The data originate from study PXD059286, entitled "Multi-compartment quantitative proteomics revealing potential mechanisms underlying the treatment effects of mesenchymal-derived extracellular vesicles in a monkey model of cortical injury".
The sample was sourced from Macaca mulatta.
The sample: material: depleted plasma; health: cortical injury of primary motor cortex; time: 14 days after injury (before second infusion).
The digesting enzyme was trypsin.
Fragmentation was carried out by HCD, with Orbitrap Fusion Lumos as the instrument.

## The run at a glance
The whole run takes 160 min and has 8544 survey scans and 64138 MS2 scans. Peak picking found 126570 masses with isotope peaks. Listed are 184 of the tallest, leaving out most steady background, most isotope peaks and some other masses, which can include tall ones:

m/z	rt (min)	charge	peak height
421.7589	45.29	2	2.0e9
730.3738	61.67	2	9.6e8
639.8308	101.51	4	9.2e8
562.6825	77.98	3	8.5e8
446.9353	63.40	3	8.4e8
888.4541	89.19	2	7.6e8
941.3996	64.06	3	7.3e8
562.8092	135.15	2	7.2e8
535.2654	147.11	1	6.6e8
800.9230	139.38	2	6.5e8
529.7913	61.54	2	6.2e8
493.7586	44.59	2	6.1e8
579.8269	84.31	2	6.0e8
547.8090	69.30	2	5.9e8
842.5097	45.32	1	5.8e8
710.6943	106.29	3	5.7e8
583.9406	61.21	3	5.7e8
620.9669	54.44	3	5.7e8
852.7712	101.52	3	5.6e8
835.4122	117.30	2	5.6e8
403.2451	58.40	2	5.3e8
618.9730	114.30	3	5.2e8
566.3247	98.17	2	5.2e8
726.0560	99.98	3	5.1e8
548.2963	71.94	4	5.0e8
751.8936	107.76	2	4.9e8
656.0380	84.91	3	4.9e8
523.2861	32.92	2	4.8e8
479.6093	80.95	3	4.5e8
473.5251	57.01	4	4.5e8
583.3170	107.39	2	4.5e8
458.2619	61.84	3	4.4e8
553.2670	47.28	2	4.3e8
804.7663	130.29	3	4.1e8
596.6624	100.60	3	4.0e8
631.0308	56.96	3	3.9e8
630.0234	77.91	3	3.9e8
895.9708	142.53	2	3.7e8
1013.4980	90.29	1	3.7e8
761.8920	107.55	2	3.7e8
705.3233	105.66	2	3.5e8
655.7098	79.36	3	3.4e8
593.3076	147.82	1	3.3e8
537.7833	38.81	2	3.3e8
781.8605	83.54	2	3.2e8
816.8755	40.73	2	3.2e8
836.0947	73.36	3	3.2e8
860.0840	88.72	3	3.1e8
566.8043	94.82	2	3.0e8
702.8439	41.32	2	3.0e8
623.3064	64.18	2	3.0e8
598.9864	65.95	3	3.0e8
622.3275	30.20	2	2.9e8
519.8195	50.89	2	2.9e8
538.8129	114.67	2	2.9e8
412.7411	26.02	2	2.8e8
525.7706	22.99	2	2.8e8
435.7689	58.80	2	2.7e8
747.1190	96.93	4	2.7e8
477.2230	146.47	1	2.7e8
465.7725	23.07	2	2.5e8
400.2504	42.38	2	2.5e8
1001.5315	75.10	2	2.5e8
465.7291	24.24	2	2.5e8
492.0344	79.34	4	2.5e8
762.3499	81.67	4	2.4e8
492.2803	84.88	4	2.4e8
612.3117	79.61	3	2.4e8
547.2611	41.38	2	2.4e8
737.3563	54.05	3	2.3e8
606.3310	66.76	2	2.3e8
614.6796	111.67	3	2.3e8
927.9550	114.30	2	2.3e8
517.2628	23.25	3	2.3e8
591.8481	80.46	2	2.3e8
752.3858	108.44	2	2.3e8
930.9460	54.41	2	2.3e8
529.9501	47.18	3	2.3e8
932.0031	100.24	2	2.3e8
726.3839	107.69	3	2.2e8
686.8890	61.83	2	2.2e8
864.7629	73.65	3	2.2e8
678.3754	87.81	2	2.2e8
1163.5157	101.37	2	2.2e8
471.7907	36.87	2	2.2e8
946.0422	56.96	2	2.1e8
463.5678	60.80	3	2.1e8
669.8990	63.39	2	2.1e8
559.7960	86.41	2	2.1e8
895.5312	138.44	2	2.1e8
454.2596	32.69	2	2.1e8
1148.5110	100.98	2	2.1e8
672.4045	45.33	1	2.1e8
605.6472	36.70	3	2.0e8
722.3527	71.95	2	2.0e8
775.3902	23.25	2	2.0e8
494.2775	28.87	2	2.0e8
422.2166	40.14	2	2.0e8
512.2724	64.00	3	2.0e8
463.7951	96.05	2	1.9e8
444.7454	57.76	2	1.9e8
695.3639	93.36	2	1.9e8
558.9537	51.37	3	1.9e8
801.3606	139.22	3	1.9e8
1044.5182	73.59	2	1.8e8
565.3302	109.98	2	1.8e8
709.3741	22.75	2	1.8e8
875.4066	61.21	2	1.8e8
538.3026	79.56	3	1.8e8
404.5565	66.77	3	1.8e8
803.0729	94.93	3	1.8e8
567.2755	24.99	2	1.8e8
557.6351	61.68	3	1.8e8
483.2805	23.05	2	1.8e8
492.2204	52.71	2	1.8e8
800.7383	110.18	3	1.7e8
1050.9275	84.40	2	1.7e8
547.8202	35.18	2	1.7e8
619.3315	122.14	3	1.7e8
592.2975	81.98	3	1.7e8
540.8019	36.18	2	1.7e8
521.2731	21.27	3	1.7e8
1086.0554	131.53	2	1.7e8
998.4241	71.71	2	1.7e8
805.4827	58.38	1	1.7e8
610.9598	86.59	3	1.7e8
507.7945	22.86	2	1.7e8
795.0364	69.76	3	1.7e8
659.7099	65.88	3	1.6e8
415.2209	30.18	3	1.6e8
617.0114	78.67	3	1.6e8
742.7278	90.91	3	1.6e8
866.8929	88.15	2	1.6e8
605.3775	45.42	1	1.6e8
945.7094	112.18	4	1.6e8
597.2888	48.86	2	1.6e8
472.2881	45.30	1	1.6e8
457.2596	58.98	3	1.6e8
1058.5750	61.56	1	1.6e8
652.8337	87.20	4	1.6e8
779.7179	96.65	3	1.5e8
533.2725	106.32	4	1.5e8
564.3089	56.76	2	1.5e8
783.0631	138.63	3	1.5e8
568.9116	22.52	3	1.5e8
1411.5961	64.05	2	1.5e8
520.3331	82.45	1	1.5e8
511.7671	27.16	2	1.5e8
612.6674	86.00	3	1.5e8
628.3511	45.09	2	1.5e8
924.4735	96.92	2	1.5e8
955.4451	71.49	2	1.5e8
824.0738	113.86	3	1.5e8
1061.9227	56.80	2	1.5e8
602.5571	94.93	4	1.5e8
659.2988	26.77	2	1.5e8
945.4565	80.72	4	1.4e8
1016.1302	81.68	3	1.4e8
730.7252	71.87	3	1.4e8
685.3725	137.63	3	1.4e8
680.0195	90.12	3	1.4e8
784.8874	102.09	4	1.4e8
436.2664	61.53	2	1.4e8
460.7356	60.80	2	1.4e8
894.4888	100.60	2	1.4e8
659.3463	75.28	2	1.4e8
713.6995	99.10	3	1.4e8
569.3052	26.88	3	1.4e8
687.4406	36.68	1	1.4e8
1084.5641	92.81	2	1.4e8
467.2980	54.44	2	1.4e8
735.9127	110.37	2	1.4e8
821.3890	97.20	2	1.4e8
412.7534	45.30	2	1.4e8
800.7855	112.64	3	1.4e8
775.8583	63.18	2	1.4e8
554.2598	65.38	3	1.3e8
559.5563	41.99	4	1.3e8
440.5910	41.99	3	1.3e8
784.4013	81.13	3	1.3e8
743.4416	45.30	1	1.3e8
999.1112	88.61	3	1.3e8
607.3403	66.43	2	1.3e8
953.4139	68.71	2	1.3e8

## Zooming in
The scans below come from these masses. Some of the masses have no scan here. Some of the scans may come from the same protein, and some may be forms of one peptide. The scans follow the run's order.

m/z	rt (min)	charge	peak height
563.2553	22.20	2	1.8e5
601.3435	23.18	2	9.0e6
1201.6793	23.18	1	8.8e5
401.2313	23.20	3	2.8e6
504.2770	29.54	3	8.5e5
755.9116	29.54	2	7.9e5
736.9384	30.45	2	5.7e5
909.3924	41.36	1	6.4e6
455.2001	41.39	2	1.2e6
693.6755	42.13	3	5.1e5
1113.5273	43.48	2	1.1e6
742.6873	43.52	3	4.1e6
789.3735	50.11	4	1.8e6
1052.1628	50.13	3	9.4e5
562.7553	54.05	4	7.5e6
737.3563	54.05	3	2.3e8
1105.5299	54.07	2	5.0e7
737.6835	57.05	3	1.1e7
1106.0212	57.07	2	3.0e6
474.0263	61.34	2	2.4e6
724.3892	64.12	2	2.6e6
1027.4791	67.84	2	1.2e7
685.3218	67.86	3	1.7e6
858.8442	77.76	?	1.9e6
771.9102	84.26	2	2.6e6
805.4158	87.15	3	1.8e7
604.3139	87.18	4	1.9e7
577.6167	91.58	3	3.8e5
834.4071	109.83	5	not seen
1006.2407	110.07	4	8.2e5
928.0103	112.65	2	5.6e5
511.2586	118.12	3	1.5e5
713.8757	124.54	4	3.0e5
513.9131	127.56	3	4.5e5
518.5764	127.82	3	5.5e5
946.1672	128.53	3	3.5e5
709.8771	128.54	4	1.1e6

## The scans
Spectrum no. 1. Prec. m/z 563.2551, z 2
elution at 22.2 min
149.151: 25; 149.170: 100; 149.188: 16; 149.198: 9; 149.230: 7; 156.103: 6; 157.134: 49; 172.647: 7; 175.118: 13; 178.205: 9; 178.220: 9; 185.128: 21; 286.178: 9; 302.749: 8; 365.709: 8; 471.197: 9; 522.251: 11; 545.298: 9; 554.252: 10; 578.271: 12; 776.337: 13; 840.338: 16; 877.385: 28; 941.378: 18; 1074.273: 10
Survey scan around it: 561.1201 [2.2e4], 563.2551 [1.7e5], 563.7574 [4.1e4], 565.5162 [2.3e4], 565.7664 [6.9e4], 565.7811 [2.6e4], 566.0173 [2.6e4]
Marked peaks: 175.118 (y1), 578.271 (y4), 840.338 (y6), 941.378 (y7), 471.197 (y7^2), 185.128 (b2), 286.178 (b3), 776.337 (y6-CH4SO), 877.385 (y7-CH4SO), 157.134 (a2), 554.252 (precursor-H2O^2)
Assignment: ALTDM[+15.9949]QQM[+15.9949]R (confident)

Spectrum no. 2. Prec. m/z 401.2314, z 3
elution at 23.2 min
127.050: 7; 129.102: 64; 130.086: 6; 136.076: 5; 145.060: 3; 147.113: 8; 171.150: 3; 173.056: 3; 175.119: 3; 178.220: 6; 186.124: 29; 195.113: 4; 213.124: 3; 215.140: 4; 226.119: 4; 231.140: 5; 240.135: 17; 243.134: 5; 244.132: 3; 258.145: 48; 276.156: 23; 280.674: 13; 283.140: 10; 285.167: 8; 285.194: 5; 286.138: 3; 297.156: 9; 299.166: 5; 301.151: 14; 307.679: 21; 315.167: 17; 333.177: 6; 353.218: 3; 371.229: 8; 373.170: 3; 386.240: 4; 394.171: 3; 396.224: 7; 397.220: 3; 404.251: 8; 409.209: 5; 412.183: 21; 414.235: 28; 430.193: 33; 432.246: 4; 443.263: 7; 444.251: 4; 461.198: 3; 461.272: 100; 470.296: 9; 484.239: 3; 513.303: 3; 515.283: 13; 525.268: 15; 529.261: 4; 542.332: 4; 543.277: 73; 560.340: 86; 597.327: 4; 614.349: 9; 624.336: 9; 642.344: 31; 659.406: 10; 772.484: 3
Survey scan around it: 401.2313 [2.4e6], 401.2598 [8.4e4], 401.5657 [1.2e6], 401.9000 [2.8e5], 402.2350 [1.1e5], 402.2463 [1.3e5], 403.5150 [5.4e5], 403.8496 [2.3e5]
Marked peaks: 147.113 (y1), 276.156 (y2), 404.251 (y3), 461.272 (y4), 231.140 (y4^2), 560.340 (y5), 280.674 (y5^2), 659.406 (y6), 173.056 (b2), 301.151 (b3), 430.193 (b4), 543.277 (b5), 642.344 (b6), 129.102 (y1-H2O), 130.086 (y1-NH3), 258.145 (y2-H2O), 386.240 (y3-H2O), 443.263 (y4-H2O), 444.251 (y4-NH3), 542.332 (y5-H2O), 283.140 (b3-H2O), 412.183 (b4-H2O), 525.268 (b5-H2O), 624.336 (b6-H2O), 145.060 (a2), 515.283 (a5), 614.349 (a6), 186.124 (GK internal), 215.140 (EL-CO internal), 243.134 (EL internal), 285.194 (VGK internal), 297.156 (GKE-H2O internal), 315.167 (GKE internal), 353.218 (KEL-H2O internal), 371.229 (KEL internal), 373.170 (DKE internal), 414.235 (VGKE internal), 470.296 (KELV internal)
Assignment: GDKELVVGKEK (confident)

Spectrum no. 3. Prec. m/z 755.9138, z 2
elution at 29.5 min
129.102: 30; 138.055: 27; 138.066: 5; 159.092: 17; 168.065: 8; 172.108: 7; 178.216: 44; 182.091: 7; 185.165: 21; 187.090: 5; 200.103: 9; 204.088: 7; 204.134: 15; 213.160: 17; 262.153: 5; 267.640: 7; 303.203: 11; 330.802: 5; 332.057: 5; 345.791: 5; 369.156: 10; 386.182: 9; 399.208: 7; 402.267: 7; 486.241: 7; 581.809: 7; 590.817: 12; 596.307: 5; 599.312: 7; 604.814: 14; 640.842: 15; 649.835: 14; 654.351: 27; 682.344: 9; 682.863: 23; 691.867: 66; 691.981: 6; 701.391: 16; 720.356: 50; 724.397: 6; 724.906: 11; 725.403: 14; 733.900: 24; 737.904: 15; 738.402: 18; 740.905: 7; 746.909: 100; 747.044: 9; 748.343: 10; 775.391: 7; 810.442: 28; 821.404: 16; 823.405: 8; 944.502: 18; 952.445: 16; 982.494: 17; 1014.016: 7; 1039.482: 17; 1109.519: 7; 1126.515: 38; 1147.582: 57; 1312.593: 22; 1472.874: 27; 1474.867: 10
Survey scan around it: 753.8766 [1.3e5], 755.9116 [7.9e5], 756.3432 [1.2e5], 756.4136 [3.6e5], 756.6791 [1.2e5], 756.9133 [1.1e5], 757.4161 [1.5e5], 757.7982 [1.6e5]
Marked peaks: 204.134 (y2), 303.203 (y3), 402.267 (y4), 682.344 (y6), 810.442 (y7), 982.494 (y9), 599.312 (y11^2), 649.835 (y12^2), 213.160 (b2), 701.391 (b7), 604.814 (b11^2), 654.351 (b12^2), 682.863 (b13^2), 129.102 (y1-H2O), 596.307 (b11-NH3^2), 185.165 (a2), 746.909 (precursor-H2O^2)
Assignment: LVTSKGDKELVVGK, carrying a calcium ion in place of two protons (+37.947 Da) at an undetermined site (fairly confident)

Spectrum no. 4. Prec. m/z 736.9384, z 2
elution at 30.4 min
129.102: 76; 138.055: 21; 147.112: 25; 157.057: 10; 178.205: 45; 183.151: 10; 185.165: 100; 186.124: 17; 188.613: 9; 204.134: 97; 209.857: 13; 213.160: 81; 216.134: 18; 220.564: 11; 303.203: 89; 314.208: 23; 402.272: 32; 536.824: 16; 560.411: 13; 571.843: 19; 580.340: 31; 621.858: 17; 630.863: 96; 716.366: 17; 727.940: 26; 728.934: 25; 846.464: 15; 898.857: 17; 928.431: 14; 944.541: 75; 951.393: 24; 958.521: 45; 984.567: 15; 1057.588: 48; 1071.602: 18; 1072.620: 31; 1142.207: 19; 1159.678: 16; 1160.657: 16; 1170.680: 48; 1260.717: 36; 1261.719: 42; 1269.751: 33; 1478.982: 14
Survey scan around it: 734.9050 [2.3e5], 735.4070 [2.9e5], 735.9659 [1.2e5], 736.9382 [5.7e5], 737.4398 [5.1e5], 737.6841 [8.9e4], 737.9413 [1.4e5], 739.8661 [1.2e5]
Relative to scan 3, this peptide measures about 37.95 Da lighter. Recurring here: scan 3's b2, y2, y3 and y4. Moved by the same mass, divided by the ion's charge: that scan's y9 to 944.541, y11^2 to 580.340, y12^2 to 630.863.
Marked peaks: 147.112 (y1), 204.134 (y2), 303.203 (y3), 402.272 (y4), 944.541 (y9), 536.824 (y10^2), 1159.678 (y11), 580.340 (y11^2), 1260.717 (y12), 630.863 (y12^2), 213.160 (b2), 314.208 (b3), 958.521 (b9), 1071.602 (b10), 1170.680 (b11), 1269.751 (b12), 129.102 (y1-H2O), 186.124 (y2-H2O), 621.858 (y12-H2O^2), 185.165 (a2), 727.940 (precursor-H2O^2), 216.134 (SK internal), 1261.719 (y12 isotope)
Assignment: LVTSKGDKELVVGK (confident)

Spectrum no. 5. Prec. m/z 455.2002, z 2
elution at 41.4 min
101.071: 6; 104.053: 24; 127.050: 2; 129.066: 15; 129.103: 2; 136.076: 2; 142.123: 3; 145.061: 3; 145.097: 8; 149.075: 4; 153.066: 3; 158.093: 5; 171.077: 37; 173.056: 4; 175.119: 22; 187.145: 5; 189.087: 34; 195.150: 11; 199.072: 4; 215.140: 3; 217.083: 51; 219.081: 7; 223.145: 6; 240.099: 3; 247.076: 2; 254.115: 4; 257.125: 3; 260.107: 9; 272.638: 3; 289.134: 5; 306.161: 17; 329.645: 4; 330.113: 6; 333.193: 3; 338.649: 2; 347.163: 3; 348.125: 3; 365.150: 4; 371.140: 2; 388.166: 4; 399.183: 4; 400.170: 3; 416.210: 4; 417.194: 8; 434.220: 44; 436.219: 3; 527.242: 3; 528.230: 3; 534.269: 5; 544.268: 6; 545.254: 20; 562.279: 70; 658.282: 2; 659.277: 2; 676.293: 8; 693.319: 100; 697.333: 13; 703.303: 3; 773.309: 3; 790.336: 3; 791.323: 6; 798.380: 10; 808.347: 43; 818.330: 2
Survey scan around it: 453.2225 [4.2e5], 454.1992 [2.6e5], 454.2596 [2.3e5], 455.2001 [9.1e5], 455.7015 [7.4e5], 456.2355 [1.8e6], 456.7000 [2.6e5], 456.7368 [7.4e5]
Marked peaks: 175.119 (y1), 306.161 (y2), 434.220 (y3), 562.279 (y4), 693.319 (y5), 347.163 (y5^2), 808.347 (y6), 217.083 (b2), 348.125 (b3), 158.093 (y1-NH3), 289.134 (y2-NH3), 416.210 (y3-H2O), 417.194 (y3-NH3), 544.268 (y4-H2O), 545.254 (y4-NH3), 676.293 (y5-NH3), 338.649 (y5-NH3^2), 790.336 (y6-H2O), 791.323 (y6-NH3), 199.072 (b2-H2O), 330.113 (b3-H2O), 189.087 (a2), 219.081 (DM-CO internal), 247.076 (DM internal), 257.125 (QQ internal), 260.107 (MQ internal), 388.166 (MQQ internal), 101.071 (imm Q), 104.053 (imm M)
Assignment: TDMQQMR (confident)

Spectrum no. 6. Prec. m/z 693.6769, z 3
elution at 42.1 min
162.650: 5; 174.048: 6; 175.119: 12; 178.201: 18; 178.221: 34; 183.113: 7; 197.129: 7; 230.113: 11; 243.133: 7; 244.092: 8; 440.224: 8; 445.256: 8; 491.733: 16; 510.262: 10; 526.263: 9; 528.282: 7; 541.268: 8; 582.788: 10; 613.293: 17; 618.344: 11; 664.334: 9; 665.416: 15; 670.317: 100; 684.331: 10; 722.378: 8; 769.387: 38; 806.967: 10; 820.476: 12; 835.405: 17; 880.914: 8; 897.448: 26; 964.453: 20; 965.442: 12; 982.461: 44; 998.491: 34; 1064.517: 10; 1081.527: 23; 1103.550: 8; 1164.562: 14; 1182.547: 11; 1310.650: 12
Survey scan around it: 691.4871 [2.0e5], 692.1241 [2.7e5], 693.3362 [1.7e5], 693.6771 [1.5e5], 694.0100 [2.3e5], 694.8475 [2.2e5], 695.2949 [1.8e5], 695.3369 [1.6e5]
Marked peaks: 175.119 (y1), 526.263 (y4), 613.293 (y5), 670.317 (y6), 769.387 (y7), 897.448 (y8), 998.491 (y9), 243.133 (b2), 528.282 (b4), 982.461 (b9), 491.733 (b9^2), 1081.527 (b10), 541.268 (b10^2), 440.224 (y8-H2O^2), 510.262 (b4-H2O), 835.405 (b8-H2O), 964.453 (b9-H2O), 965.442 (b9-NH3), 1164.562 (b11-H2O), 582.788 (b11-H2O^2), 230.113 (TQ internal), 244.092 (NE internal)
Assignment: ELERPGGNEVTQVGSTSYR (confident)

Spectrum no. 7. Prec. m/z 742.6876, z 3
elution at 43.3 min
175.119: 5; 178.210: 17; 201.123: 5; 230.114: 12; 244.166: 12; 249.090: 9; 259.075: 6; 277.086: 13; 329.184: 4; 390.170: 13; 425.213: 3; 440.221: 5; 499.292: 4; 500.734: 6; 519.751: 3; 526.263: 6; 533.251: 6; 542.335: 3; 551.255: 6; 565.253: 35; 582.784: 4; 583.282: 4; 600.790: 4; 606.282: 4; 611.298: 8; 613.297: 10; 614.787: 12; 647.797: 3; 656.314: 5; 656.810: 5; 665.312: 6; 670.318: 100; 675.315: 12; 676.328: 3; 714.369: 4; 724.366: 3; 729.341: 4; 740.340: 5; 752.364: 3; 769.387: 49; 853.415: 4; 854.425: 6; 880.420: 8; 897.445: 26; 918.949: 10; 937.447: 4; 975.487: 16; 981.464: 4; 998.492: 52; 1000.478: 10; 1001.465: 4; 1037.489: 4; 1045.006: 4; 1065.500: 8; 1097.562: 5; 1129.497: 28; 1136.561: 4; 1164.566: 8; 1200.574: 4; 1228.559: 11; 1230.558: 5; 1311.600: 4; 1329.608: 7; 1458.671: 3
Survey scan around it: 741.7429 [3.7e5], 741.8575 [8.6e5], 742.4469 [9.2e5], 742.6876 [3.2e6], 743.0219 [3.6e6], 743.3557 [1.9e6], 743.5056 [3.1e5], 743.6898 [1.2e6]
Compared with scan 6, this peptide measures about 147.03 Da heavier. Shared peaks include that scan's y1, y4, y5, y6, y7, y8 and y9. Moved by the same mass, divided by the ion's charge: that scan's b2 to 390.170 (b3 here), b4 to 675.315 (b5 here), b9 to 1129.497 (b10 here), b9^2 to 565.253 (b10^2 here), b10 to 1228.559 (b11 here).
Marked peaks: 175.119 (y1), 425.213 (y3), 526.263 (y4), 613.297 (y5), 670.318 (y6), 769.387 (y7), 897.445 (y8), 998.492 (y9), 1097.562 (y10), 854.425 (y16^2), 918.949 (y17^2), 975.487 (y18^2), 277.086 (b2), 390.170 (b3), 675.315 (b5), 500.734 (b9^2), 1129.497 (b10), 565.253 (b10^2), 1228.559 (b11), 614.787 (b11^2), 1329.608 (b12), 665.312 (b12^2), 729.341 (b13^2), 752.364 (y7-NH3), 880.420 (y8-NH3), 440.221 (y8-H2O^2), 981.464 (y9-NH3), 259.075 (b2-H2O), 1065.500 (b10-CH4SO), 1164.566 (b11-CH4SO), 1311.600 (b12-H2O), 249.090 (a2), 1200.574 (a11), 201.123 (VT internal), 230.114 (TQ internal), 329.184 (VTQ internal)
Assignment: M[+15.9949]ELERPGGNEVTQVGSTSYR (confident)

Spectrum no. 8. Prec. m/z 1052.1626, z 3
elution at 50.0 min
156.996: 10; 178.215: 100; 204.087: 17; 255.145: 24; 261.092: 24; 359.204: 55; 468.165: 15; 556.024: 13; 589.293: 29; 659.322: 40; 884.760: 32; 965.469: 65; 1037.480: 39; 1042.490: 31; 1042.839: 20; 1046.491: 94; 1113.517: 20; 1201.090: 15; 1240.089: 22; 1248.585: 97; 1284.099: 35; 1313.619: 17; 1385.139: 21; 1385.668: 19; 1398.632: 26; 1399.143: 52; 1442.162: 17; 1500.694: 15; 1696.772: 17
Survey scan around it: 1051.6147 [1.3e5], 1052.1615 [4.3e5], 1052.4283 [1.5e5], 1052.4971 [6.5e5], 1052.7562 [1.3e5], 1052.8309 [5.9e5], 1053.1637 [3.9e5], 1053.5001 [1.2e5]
Marked peaks: 359.204 (y3), 589.293 (y5), 1248.585 (y24^2), 965.469 (y27^3), 261.092 (b2), 659.322 (b5), 1113.517 (b10), 1313.619 (b12), 1398.632 (b26^2), 1442.162 (b27^2), 255.145 (y2-NH3), 1696.772 (y16-NH3), 1240.089 (y24-NH3^2), 1046.491 (precursor-NH3^3), 1399.143 (b26^2 isotope)
Assignment: MELERPGGNEVTQVGSTSYRTGSETESPR (fairly confident)

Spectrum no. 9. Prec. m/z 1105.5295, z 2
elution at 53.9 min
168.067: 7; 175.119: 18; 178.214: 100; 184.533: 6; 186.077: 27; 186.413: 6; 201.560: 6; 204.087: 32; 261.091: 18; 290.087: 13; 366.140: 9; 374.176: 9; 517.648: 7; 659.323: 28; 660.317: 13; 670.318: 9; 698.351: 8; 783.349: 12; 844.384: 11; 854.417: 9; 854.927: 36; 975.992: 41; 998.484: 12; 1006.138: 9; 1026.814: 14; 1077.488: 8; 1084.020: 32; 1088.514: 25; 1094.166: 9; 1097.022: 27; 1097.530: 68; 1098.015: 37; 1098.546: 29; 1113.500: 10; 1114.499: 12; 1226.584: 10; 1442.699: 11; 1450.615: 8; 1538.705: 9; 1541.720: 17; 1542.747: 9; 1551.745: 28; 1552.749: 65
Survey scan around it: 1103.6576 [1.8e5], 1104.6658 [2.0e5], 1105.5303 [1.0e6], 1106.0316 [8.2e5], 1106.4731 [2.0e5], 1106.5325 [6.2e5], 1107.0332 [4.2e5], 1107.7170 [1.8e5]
Compared with scan 7, the neutral mass is about 16.00 Da lighter. The peaks in common include that scan's y1, y6, y9 and y16^2. Moved by the same mass: that scan's b2 to 261.091, b3 to 374.176, b5 to 659.323, b10 to 1113.500.
Marked peaks: 175.119 (y1), 670.318 (y6), 998.484 (y9), 1226.584 (y11), 1551.745 (y15), 854.417 (y16^2), 261.091 (b2), 374.176 (b3), 659.323 (b5), 1113.500 (b10), 1097.022 (precursor-NH3^2), 1097.530 (precursor-NH3^2 isotope), 1114.499 (b10 isotope)
Assignment: MELERPGGNEVTQVGSTSYR (fairly confident)

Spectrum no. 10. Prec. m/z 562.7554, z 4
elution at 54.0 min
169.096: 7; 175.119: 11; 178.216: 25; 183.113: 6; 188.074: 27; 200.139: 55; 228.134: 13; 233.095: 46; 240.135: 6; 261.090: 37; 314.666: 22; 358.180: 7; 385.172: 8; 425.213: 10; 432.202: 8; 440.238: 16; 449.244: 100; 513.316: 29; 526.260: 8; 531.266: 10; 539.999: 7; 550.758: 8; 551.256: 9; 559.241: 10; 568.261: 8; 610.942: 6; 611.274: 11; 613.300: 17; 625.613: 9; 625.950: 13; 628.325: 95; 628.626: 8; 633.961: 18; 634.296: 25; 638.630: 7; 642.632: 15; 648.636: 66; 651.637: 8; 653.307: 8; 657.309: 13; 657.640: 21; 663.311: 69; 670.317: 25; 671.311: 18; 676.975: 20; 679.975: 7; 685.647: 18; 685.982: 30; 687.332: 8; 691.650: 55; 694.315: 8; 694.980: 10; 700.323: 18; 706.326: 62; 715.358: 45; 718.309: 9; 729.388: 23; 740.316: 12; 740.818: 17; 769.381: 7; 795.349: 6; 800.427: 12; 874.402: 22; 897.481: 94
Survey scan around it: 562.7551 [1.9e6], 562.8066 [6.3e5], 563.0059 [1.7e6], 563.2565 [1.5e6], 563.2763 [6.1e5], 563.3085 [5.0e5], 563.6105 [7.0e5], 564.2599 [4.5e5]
Marked peaks: no ion series assigned
Assignment: unknown

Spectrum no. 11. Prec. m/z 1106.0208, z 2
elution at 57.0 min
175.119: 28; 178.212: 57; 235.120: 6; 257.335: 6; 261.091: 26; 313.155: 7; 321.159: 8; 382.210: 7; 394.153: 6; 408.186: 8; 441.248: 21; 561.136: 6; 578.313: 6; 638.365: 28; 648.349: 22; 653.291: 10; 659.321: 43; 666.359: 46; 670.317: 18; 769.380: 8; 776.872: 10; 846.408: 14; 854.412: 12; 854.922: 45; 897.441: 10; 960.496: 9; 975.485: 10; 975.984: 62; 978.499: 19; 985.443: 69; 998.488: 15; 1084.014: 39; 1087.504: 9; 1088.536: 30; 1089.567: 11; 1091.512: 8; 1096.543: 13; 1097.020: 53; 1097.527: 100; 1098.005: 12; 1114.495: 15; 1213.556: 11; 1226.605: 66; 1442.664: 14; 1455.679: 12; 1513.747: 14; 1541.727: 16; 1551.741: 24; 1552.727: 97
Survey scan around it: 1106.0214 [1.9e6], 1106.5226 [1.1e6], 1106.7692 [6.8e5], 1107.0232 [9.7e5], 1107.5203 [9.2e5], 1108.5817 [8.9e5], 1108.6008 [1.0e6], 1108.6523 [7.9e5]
Against scan 9, the neutral mass is about 0.98 Da heavier. Shared peaks include scan 9's b2, b5, y1, y6, y9 and y11. Shifted by that mass, divided by the ion's charge: scan 9's b10 to 1114.495, y15 to 1552.727, y16^2 to 854.922.
Marked peaks: 175.119 (y1), 670.317 (y6), 769.380 (y7), 897.441 (y8), 998.488 (y9), 1226.605 (y11), 1455.679 (y14), 1552.727 (y15), 776.872 (y15^2), 854.922 (y16^2), 975.984 (y18^2), 261.091 (b2), 659.321 (b5), 985.443 (b9), 1114.495 (b10), 1213.556 (b11), 1442.664 (b13), 1541.727 (b14), 321.159 (y2-NH3), 408.186 (y3-NH3), 653.291 (y6-NH3), 846.408 (y16-NH3^2), 1097.020 (precursor-H2O^2), 1097.527 (precursor-H2O^2 isotope)
Assignment: MELERPGGN[+0.9840]EVTQVGSTSYR (confident)

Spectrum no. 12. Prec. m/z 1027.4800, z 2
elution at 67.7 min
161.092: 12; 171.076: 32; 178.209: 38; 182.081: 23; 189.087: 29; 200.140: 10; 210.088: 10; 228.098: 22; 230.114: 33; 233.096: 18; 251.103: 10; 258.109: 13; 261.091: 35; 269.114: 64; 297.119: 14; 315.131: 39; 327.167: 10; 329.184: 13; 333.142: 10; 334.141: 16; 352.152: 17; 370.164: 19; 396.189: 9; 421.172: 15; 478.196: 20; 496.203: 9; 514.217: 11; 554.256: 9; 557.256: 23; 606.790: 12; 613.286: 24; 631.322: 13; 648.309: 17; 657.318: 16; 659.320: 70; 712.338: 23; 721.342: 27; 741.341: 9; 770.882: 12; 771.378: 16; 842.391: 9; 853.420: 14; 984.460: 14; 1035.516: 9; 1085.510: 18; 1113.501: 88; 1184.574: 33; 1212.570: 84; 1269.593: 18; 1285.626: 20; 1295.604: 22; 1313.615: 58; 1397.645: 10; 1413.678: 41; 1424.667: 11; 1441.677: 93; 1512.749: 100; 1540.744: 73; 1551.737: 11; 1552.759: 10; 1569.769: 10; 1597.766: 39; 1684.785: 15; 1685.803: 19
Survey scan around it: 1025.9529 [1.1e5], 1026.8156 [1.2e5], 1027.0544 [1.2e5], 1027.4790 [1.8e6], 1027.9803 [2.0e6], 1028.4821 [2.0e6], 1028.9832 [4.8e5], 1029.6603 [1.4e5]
Relative to scan 9, the neutral mass is about 156.10 Da lighter. The peaks in common include scan 9's b2, b5 and b10. Shifted by that mass: that scan's y6 to 514.217 (y5 here), y9 to 842.391 (y8 here).
Marked peaks: 182.081 (y1), 269.114 (y2), 370.164 (y3), 514.217 (y5), 613.286 (y6), 741.341 (y7), 842.391 (y8), 1551.737 (y15), 261.091 (b2), 659.320 (b5), 984.460 (b9), 1113.501 (b10), 557.256 (b10^2), 1212.570 (b11), 606.790 (b11^2), 1313.615 (b12), 657.318 (b12^2), 1441.677 (b13), 721.342 (b13^2), 1540.744 (b14), 770.882 (b14^2), 1597.766 (b15), 1684.785 (b16), 251.103 (y2-H2O), 352.152 (y3-H2O), 496.203 (y5-H2O), 1295.604 (b12-H2O), 648.309 (b12-H2O^2), 712.338 (b13-H2O^2), 233.096 (a2), 631.322 (a5), 1085.510 (a10), 1184.574 (a11), 1285.626 (a12), 1413.678 (a13), 1512.749 (a14), 1569.769 (a15), 161.092 (ST-CO internal), 171.076 (ST-H2O internal), 189.087 (ST internal), 230.114 (TQ internal), 329.184 (VTQ internal), 333.142 (GSTS internal), 554.256 (PGGNEV internal), 771.378 (b14^2 isotope)
Assignment: MELERPGGNEVTQVGSTSY (confident)

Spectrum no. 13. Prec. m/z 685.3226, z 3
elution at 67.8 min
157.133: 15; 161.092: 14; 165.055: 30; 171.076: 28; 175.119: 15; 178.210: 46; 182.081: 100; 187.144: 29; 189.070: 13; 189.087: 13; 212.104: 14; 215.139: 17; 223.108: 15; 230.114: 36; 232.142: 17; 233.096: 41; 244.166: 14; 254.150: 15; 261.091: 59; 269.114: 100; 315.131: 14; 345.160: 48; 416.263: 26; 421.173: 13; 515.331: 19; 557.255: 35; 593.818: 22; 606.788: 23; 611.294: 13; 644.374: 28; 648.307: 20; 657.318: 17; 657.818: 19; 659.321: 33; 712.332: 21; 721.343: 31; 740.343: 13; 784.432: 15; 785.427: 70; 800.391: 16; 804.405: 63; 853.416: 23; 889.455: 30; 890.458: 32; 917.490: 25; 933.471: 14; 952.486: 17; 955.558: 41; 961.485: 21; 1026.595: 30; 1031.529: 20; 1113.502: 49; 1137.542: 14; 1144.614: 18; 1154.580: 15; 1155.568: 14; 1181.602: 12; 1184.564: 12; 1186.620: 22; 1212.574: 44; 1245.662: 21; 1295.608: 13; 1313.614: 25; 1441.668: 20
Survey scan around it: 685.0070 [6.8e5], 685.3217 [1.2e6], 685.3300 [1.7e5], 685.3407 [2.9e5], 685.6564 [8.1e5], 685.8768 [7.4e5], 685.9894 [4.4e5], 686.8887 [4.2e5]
Same neutral mass as scan 12, at another charge and at about the same time. Shared peaks include scan 12's b11, b11^2, b12, b12^2, b13, b13^2, y1 and y2.
Marked peaks: 182.081 (y1), 269.114 (y2), 261.091 (b2), 659.321 (b5), 1113.502 (b10), 557.255 (b10^2), 1212.574 (b11), 606.788 (b11^2), 1313.614 (b12), 657.318 (b12^2), 1441.668 (b13), 721.343 (b13^2), 1295.608 (b12-H2O), 648.307 (b12-H2O^2), 712.332 (b13-H2O^2), 233.096 (a2), 212.104 (PGG internal), 657.818 (b12^2 isotope)
Assignment: MELERPGGNEVTQVGSTSY (confident)

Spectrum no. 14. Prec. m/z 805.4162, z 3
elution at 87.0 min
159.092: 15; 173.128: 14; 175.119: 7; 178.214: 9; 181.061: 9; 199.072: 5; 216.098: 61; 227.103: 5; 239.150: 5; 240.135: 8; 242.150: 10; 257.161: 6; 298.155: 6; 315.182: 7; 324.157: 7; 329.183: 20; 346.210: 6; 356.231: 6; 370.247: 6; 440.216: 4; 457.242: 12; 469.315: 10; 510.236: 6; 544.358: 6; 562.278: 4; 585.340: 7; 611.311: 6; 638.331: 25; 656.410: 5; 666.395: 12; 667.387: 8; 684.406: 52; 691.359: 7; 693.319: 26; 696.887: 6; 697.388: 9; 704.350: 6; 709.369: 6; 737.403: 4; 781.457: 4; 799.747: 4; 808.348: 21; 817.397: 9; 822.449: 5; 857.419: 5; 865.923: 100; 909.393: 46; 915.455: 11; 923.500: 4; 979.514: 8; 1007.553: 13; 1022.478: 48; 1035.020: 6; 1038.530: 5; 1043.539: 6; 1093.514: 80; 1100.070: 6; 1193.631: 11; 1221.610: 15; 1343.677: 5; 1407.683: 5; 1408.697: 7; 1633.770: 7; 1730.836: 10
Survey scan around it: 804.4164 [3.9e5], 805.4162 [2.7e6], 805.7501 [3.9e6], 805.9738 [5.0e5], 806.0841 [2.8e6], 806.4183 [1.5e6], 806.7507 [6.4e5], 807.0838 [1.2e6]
Relative to scan 5, the neutral mass is about 1504.84 Da heavier. The peaks in common include that scan's y1, y4, y5 and y6.
Marked peaks: 175.119 (y1), 562.278 (y4), 693.319 (y5), 808.348 (y6), 909.393 (y7), 1022.478 (y8), 1093.514 (y9), 1221.610 (y10), 611.311 (y10^2), 1407.683 (y11), 704.350 (y11^2), 817.397 (y13^2), 1730.836 (y14), 865.923 (y14^2), 915.455 (y15^2), 979.514 (y16^2), 1043.539 (y17^2), 1100.070 (y18^2), 216.098 (b2), 329.183 (b3), 457.242 (b4), 585.340 (b5), 684.406 (b6), 781.457 (b7), 1007.553 (b9), 1193.631 (b10), 696.887 (b12^2), 1035.020 (y17-NH3^2), 199.072 (b2-NH3), 440.216 (b4-NH3), 666.395 (b6-H2O), 656.410 (a6), 799.747 (precursor-NH3^3), 227.103 (PE internal), 242.150 (QL internal), 257.161 (QK internal), 315.182 (WK internal), 324.157 (PPE internal), 356.231 (QKV internal), 370.247 (LQK internal), 469.315 (LQKV internal), 510.236 (PPEW internal), 638.331 (PPEWK internal), 709.369 (PPEWKA internal), 159.092 (imm W), 697.388 (b12^2 isotope), 1408.697 (y11 isotope)
Assignment: SQLQKVPPEWKALTDMQQMR (confident)

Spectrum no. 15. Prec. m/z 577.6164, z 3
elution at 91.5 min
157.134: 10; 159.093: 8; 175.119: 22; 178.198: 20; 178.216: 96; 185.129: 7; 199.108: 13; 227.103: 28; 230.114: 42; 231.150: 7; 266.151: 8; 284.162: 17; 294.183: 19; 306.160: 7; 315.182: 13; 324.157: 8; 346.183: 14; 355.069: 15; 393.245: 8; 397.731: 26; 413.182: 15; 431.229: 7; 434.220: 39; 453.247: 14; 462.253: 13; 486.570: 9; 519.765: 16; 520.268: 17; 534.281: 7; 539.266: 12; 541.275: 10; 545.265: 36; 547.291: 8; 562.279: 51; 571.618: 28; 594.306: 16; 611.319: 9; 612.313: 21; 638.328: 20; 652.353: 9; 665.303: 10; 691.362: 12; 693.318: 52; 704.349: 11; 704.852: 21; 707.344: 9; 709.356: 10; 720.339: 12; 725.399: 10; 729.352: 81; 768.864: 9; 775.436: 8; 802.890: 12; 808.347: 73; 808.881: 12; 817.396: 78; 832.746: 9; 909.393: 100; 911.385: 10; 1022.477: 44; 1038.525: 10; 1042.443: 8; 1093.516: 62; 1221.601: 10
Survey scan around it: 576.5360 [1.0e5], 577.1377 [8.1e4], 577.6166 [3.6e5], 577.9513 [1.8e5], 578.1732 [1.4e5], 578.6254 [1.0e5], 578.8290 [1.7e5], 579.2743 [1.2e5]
Relative to scan 14, this peptide measures about 683.40 Da lighter. Recurring here: that scan's y5, y6, y7, y8, y9, y10, y11^2 and y13^2. Shifted by that mass: scan 14's b9 to 324.157 (b3 here).
Marked peaks: 175.119 (y1), 306.160 (y2), 434.220 (y3), 562.279 (y4), 693.318 (y5), 808.347 (y6), 909.393 (y7), 1022.477 (y8), 1093.516 (y9), 1221.601 (y10), 704.349 (y11^2), 768.864 (y12^2), 817.396 (y13^2), 545.265 (y13^3), 324.157 (b3), 638.328 (b5), 462.253 (b8^2), 1038.525 (b9), 519.765 (b9^2), 808.881 (y13-NH3^2), 691.362 (b6-H2O), 346.183 (b6-H2O^2), 453.247 (b8-H2O^2), 571.618 (precursor-H2O^3), 157.134 (AL-CO internal), 185.129 (AL internal), 199.108 (PE-CO internal), 227.103 (PE internal), 315.182 (WK internal), 413.182 (PEW internal), 541.275 (PEWK internal), 612.313 (PEWKA internal), 725.399 (PEWKAL internal), 159.093 (imm W), 520.268 (b9^2 isotope)
Assignment: PPEWKALTDMQQMR (confident)

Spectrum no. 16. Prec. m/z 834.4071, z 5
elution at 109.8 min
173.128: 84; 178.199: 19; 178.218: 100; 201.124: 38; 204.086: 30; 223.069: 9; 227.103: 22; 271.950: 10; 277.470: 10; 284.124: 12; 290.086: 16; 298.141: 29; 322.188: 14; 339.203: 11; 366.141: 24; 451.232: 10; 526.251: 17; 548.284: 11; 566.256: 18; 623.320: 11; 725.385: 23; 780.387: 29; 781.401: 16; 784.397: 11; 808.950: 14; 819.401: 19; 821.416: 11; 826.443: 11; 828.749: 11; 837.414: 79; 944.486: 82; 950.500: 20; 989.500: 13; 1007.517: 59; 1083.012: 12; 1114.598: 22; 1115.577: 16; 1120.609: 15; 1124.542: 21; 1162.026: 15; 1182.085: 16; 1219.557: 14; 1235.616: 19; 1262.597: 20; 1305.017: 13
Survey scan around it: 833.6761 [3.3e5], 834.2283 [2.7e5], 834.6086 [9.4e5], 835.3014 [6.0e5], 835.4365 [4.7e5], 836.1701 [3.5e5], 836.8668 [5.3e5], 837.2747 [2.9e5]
Marked peaks: no ion series assigned
Assignment: none found

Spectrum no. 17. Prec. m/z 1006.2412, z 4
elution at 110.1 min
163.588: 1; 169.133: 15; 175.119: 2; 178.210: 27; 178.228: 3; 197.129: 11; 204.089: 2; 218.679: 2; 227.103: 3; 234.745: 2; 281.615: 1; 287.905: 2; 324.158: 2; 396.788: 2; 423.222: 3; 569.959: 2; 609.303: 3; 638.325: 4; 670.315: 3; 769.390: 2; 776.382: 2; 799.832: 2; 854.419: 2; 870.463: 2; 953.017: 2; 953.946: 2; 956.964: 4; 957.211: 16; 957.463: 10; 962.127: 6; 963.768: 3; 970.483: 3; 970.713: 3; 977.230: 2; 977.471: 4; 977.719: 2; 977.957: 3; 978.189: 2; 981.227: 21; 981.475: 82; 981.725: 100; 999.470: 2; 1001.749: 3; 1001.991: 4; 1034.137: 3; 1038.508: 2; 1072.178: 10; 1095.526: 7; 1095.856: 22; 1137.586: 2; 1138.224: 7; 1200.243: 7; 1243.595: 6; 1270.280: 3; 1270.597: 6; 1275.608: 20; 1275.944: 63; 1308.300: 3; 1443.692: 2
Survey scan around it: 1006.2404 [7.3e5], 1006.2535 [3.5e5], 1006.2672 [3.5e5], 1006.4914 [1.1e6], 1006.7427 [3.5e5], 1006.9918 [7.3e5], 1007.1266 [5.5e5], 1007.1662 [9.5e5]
Marked peaks: 175.119 (y1), 670.315 (y6), 769.390 (y7), 776.382 (y15^2), 854.419 (y16^2), 569.959 (y16^3), 962.127 (y25^3), 1034.137 (y27^3), 1095.526 (y29^3), 1138.224 (y30^3), 1200.243 (y31^3), 1275.608 (y33^3), 956.964 (y33^4), 981.227 (y34^4), 197.129 (b2), 423.222 (b4), 609.303 (b5), 1137.586 (b10), 981.475 (y9-NH3), 169.133 (a2), 1001.749 (precursor-NH3^4), 324.158 (PPE internal), 638.325 (PPEWK internal), 957.211 (y33^4 isotope), 957.463 (y33^4 2nd isotope), 1095.856 (y29^3 isotope), 1275.944 (y33^3 isotope)
Assignment: VPPEWKALTDMQQMRMELERPGGNEVTQVGSTSYR picked at isotope +1 (fairly confident)

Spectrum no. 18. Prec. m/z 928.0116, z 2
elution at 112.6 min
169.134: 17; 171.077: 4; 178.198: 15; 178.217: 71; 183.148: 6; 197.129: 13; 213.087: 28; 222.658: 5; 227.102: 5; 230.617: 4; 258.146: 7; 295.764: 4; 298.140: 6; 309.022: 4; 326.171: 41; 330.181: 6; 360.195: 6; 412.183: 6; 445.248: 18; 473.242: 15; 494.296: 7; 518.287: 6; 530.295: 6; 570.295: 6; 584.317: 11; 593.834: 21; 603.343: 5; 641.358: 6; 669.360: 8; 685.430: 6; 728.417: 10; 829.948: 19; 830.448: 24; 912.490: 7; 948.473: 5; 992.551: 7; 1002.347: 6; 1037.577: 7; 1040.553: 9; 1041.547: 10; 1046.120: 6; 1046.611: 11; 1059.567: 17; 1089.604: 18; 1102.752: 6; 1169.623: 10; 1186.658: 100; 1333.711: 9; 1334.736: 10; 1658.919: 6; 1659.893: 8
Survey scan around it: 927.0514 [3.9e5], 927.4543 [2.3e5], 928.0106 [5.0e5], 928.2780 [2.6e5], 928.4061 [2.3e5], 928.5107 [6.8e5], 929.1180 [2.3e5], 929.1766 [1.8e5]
Marked peaks: 603.343 (y5), 992.551 (y8), 1089.604 (y9), 1186.658 (y10), 593.834 (y10^2), 829.948 (y14^2), 197.129 (b2), 669.360 (b6), 258.146 (y2-NH3), 1169.623 (y10-NH3), 169.134 (a2), 326.171 (PDL internal), 473.242 (PDLF internal), 570.295 (PDLFP internal), 584.317 (PPNFK internal), 830.448 (y14^2 isotope)
Assignment: PVPDLFPPNFKSQLQK (fairly confident)

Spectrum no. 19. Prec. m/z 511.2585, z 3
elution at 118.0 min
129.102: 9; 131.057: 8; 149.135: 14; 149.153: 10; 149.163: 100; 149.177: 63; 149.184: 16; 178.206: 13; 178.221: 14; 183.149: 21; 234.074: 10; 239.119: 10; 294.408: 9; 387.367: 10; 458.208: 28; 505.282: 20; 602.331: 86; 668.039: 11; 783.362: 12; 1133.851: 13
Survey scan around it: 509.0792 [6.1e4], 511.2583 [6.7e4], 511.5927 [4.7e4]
Marked peaks: 505.282 (y4), 602.331 (y5), 458.208 (b4), 783.362 (b7), 129.102 (y1-H2O)
Assignment: M[+15.9949]NPVPDLFPPNFK (fairly confident)

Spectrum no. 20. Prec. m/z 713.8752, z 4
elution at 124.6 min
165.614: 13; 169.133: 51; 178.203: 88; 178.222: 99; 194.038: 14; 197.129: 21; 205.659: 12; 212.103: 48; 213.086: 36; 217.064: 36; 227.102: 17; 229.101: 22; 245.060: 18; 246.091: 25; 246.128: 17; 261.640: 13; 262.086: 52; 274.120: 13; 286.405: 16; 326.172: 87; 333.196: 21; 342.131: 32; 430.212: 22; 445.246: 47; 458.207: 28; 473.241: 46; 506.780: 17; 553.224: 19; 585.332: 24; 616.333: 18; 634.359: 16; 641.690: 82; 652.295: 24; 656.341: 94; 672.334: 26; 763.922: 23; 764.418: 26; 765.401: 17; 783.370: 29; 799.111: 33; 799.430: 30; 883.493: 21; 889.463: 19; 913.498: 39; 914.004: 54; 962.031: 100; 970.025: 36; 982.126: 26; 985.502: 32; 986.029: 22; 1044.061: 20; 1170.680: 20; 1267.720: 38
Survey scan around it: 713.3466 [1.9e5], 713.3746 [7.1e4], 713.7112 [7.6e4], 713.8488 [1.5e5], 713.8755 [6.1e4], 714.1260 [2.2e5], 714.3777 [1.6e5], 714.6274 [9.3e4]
Marked peaks: 333.196 (y2), 656.341 (y5), 883.493 (y7), 913.498 (y15^2), 962.031 (y16^2), 641.690 (y16^3), 799.111 (y20^3), 262.086 (b2), 458.207 (b4), 783.370 (b7), 985.502 (b17^2), 765.401 (b20^3), 799.430 (y13-NH3^2), 245.060 (b2-NH3), 430.212 (a4), 326.172 (PDL internal), 473.241 (PDLF internal), 914.004 (y15^2 isotope)
Assignment: M[+15.9949]NPVPDLFPPNFKSQLQKVPPEWK (fairly confident)

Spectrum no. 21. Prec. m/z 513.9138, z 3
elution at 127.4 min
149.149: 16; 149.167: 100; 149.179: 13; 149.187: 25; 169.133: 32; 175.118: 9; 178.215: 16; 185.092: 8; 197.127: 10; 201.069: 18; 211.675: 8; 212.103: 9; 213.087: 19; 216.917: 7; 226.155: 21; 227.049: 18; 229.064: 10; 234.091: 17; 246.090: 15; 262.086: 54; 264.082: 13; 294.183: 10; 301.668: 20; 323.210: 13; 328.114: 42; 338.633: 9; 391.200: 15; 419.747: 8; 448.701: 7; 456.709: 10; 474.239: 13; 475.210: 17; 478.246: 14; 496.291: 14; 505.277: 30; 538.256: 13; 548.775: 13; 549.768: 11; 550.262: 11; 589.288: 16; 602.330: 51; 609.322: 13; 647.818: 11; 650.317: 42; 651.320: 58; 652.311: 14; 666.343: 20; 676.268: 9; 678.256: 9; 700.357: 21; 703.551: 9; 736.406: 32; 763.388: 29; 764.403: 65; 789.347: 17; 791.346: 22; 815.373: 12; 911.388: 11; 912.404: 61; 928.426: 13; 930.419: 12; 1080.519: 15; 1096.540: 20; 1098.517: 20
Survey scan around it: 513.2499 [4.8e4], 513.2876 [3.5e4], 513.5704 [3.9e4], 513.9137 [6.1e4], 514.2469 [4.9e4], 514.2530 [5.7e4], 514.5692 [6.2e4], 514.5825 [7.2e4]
Compared with scan 19, this peptide measures about 7.97 Da heavier. Shared peaks include that scan's y4 and y5. Moved by the same mass: that scan's b7 to 791.346.
Marked peaks: 294.183 (y2), 505.277 (y4), 602.330 (y5), 301.668 (y5^2), 1098.517 (y9), 549.768 (y9^2), 647.818 (y11^2), 246.090 (b2), 678.256 (b6), 791.346 (b7), 391.200 (y3-NH3), 1080.519 (y9-H2O), 229.064 (b2-NH3)
Assignment: MNPVPDLFPPNFK with an aluminium ion in place of three protons (+23.958 Da) (unlocalised) (fairly confident)

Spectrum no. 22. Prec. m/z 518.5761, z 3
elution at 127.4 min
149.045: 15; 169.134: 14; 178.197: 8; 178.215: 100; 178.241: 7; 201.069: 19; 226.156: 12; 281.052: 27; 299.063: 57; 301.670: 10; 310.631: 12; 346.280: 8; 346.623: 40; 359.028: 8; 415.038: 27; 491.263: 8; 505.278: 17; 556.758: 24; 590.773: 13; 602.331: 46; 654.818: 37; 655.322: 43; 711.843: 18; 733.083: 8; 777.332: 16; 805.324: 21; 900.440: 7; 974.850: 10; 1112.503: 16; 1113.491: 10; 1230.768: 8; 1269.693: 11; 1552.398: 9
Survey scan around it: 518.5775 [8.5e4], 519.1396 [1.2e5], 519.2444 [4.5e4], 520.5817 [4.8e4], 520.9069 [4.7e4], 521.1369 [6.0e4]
Against scan 21, this peptide measures about 13.99 Da heavier. The peaks in common include that scan's y4, y5 and y5^2. Moved by the same mass, divided by the ion's charge: that scan's b7 to 805.324, y9 to 1112.503, y9^2 to 556.758, y11^2 to 654.818.
Marked peaks: 505.278 (y4), 602.331 (y5), 301.670 (y5^2), 1112.503 (y9), 556.758 (y9^2), 654.818 (y11^2), 711.843 (y12^2), 805.324 (b7), 777.332 (a7), 655.322 (y11^2 isotope)
Assignment: MNPVPDLFPPNFK and a calcium ion in place of two protons (+37.947 Da), position not fixed by the fragments (fairly confident)

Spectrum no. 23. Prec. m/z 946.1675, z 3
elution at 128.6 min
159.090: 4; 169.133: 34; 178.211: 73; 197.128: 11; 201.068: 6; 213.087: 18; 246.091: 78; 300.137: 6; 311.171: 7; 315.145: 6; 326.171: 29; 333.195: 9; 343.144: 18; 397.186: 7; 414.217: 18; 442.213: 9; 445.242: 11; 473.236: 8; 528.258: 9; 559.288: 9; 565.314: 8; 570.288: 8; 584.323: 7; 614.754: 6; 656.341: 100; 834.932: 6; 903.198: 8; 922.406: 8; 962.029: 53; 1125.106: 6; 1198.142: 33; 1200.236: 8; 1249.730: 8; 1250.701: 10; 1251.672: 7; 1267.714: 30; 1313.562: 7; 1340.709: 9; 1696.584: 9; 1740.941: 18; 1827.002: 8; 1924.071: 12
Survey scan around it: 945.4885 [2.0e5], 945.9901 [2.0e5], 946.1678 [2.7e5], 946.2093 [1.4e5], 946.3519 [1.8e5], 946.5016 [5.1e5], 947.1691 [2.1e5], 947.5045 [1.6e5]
Against scan 20, the neutral mass is about 15.99 Da lighter. Recurring here: scan 20's y2, y5 and y16^2. Moved by the same mass: scan 20's b2 to 246.091, b4 to 442.213.
Marked peaks: 333.195 (y2), 559.288 (y4), 656.341 (y5), 962.029 (y16^2), 1198.142 (y20^2), 246.091 (b2), 343.144 (b3), 442.213 (b4), 315.145 (a3), 414.217 (a4), 169.133 (PV-CO internal), 197.128 (PV internal), 213.087 (PD internal), 311.171 (NPV internal), 326.171 (PDL internal), 584.323 (PPNFK internal), 159.090 (imm W)
Assignment: MNPVPDLFPPNFKSQLQKVPPEWK (fairly confident)

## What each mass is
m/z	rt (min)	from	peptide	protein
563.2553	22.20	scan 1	ALTDM[+15.9949]QQM[+15.9949]R	FGA
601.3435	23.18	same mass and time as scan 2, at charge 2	GDKELVVGKEK	FGA
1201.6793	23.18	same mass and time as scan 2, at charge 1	GDKELVVGKEK	FGA
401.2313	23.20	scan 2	GDKELVVGKEK	FGA
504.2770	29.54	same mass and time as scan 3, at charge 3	LVTSKGDKELVVGK with a calcium ion in place of two protons (+37.947 Da); the site is not settled	FGA
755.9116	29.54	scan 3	LVTSKGDKELVVGK and a calcium ion in place of two protons (+37.947 Da), position not fixed by the fragments	FGA
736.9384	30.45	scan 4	LVTSKGDKELVVGK	FGA
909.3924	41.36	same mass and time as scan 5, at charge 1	TDMQQMR	FGA
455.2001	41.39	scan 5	TDMQQMR	FGA
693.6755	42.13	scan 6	ELERPGGNEVTQVGSTSYR	FGA
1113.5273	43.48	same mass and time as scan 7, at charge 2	M[+15.9949]ELERPGGNEVTQVGSTSYR	FGA
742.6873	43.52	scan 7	M[+15.9949]ELERPGGNEVTQVGSTSYR	FGA
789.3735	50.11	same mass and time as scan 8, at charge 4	MELERPGGNEVTQVGSTSYRTGSETESPR	FGA
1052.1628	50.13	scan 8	MELERPGGNEVTQVGSTSYRTGSETESPR	FGA
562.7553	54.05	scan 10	unlabelled	-
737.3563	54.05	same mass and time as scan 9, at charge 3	MELERPGGNEVTQVGSTSYR	FGA
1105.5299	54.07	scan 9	MELERPGGNEVTQVGSTSYR	FGA
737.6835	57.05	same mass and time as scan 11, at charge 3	MELERPGGN[+0.9840]EVTQVGSTSYR	FGA
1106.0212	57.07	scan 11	MELERPGGN[+0.9840]EVTQVGSTSYR	FGA
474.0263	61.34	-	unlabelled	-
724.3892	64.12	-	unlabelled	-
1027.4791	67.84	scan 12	MELERPGGNEVTQVGSTSY	FGA
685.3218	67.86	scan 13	MELERPGGNEVTQVGSTSY	FGA
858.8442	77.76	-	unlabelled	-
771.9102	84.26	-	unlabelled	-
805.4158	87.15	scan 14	SQLQKVPPEWKALTDMQQMR	FGA
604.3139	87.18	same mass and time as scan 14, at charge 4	SQLQKVPPEWKALTDMQQMR	FGA
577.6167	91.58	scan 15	PPEWKALTDMQQMR	FGA
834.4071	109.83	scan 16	unlabelled	-
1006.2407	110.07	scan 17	VPPEWKALTDMQQMRMELERPGGNEVTQVGSTSYR picked at isotope +1	FGA
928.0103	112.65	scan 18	PVPDLFPPNFKSQLQK	FGA
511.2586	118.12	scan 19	M[+15.9949]NPVPDLFPPNFK	FGA
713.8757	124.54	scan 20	M[+15.9949]NPVPDLFPPNFKSQLQKVPPEWK	FGA
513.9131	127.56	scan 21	MNPVPDLFPPNFK plus an aluminium ion in place of three protons (+23.958 Da), site not determined	FGA
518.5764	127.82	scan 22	MNPVPDLFPPNFK, carrying a calcium ion in place of two protons (+37.947 Da) at an undetermined site	FGA
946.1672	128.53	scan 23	MNPVPDLFPPNFKSQLQKVPPEWK	FGA
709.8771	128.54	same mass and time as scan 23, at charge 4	MNPVPDLFPPNFKSQLQKVPPEWK	FGA

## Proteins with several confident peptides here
- Scans 1, 2, 3, 4, 5, 6, 7, 8, 9, 11, 12, 13, 14, 15, 17, 18, 19, 20, 21, 22 and 23: 14 peptides of Fibrinogen alpha chain (FGA, F6UZ60). These scans cover residues 253-314 and 499-514 of its 928 residues.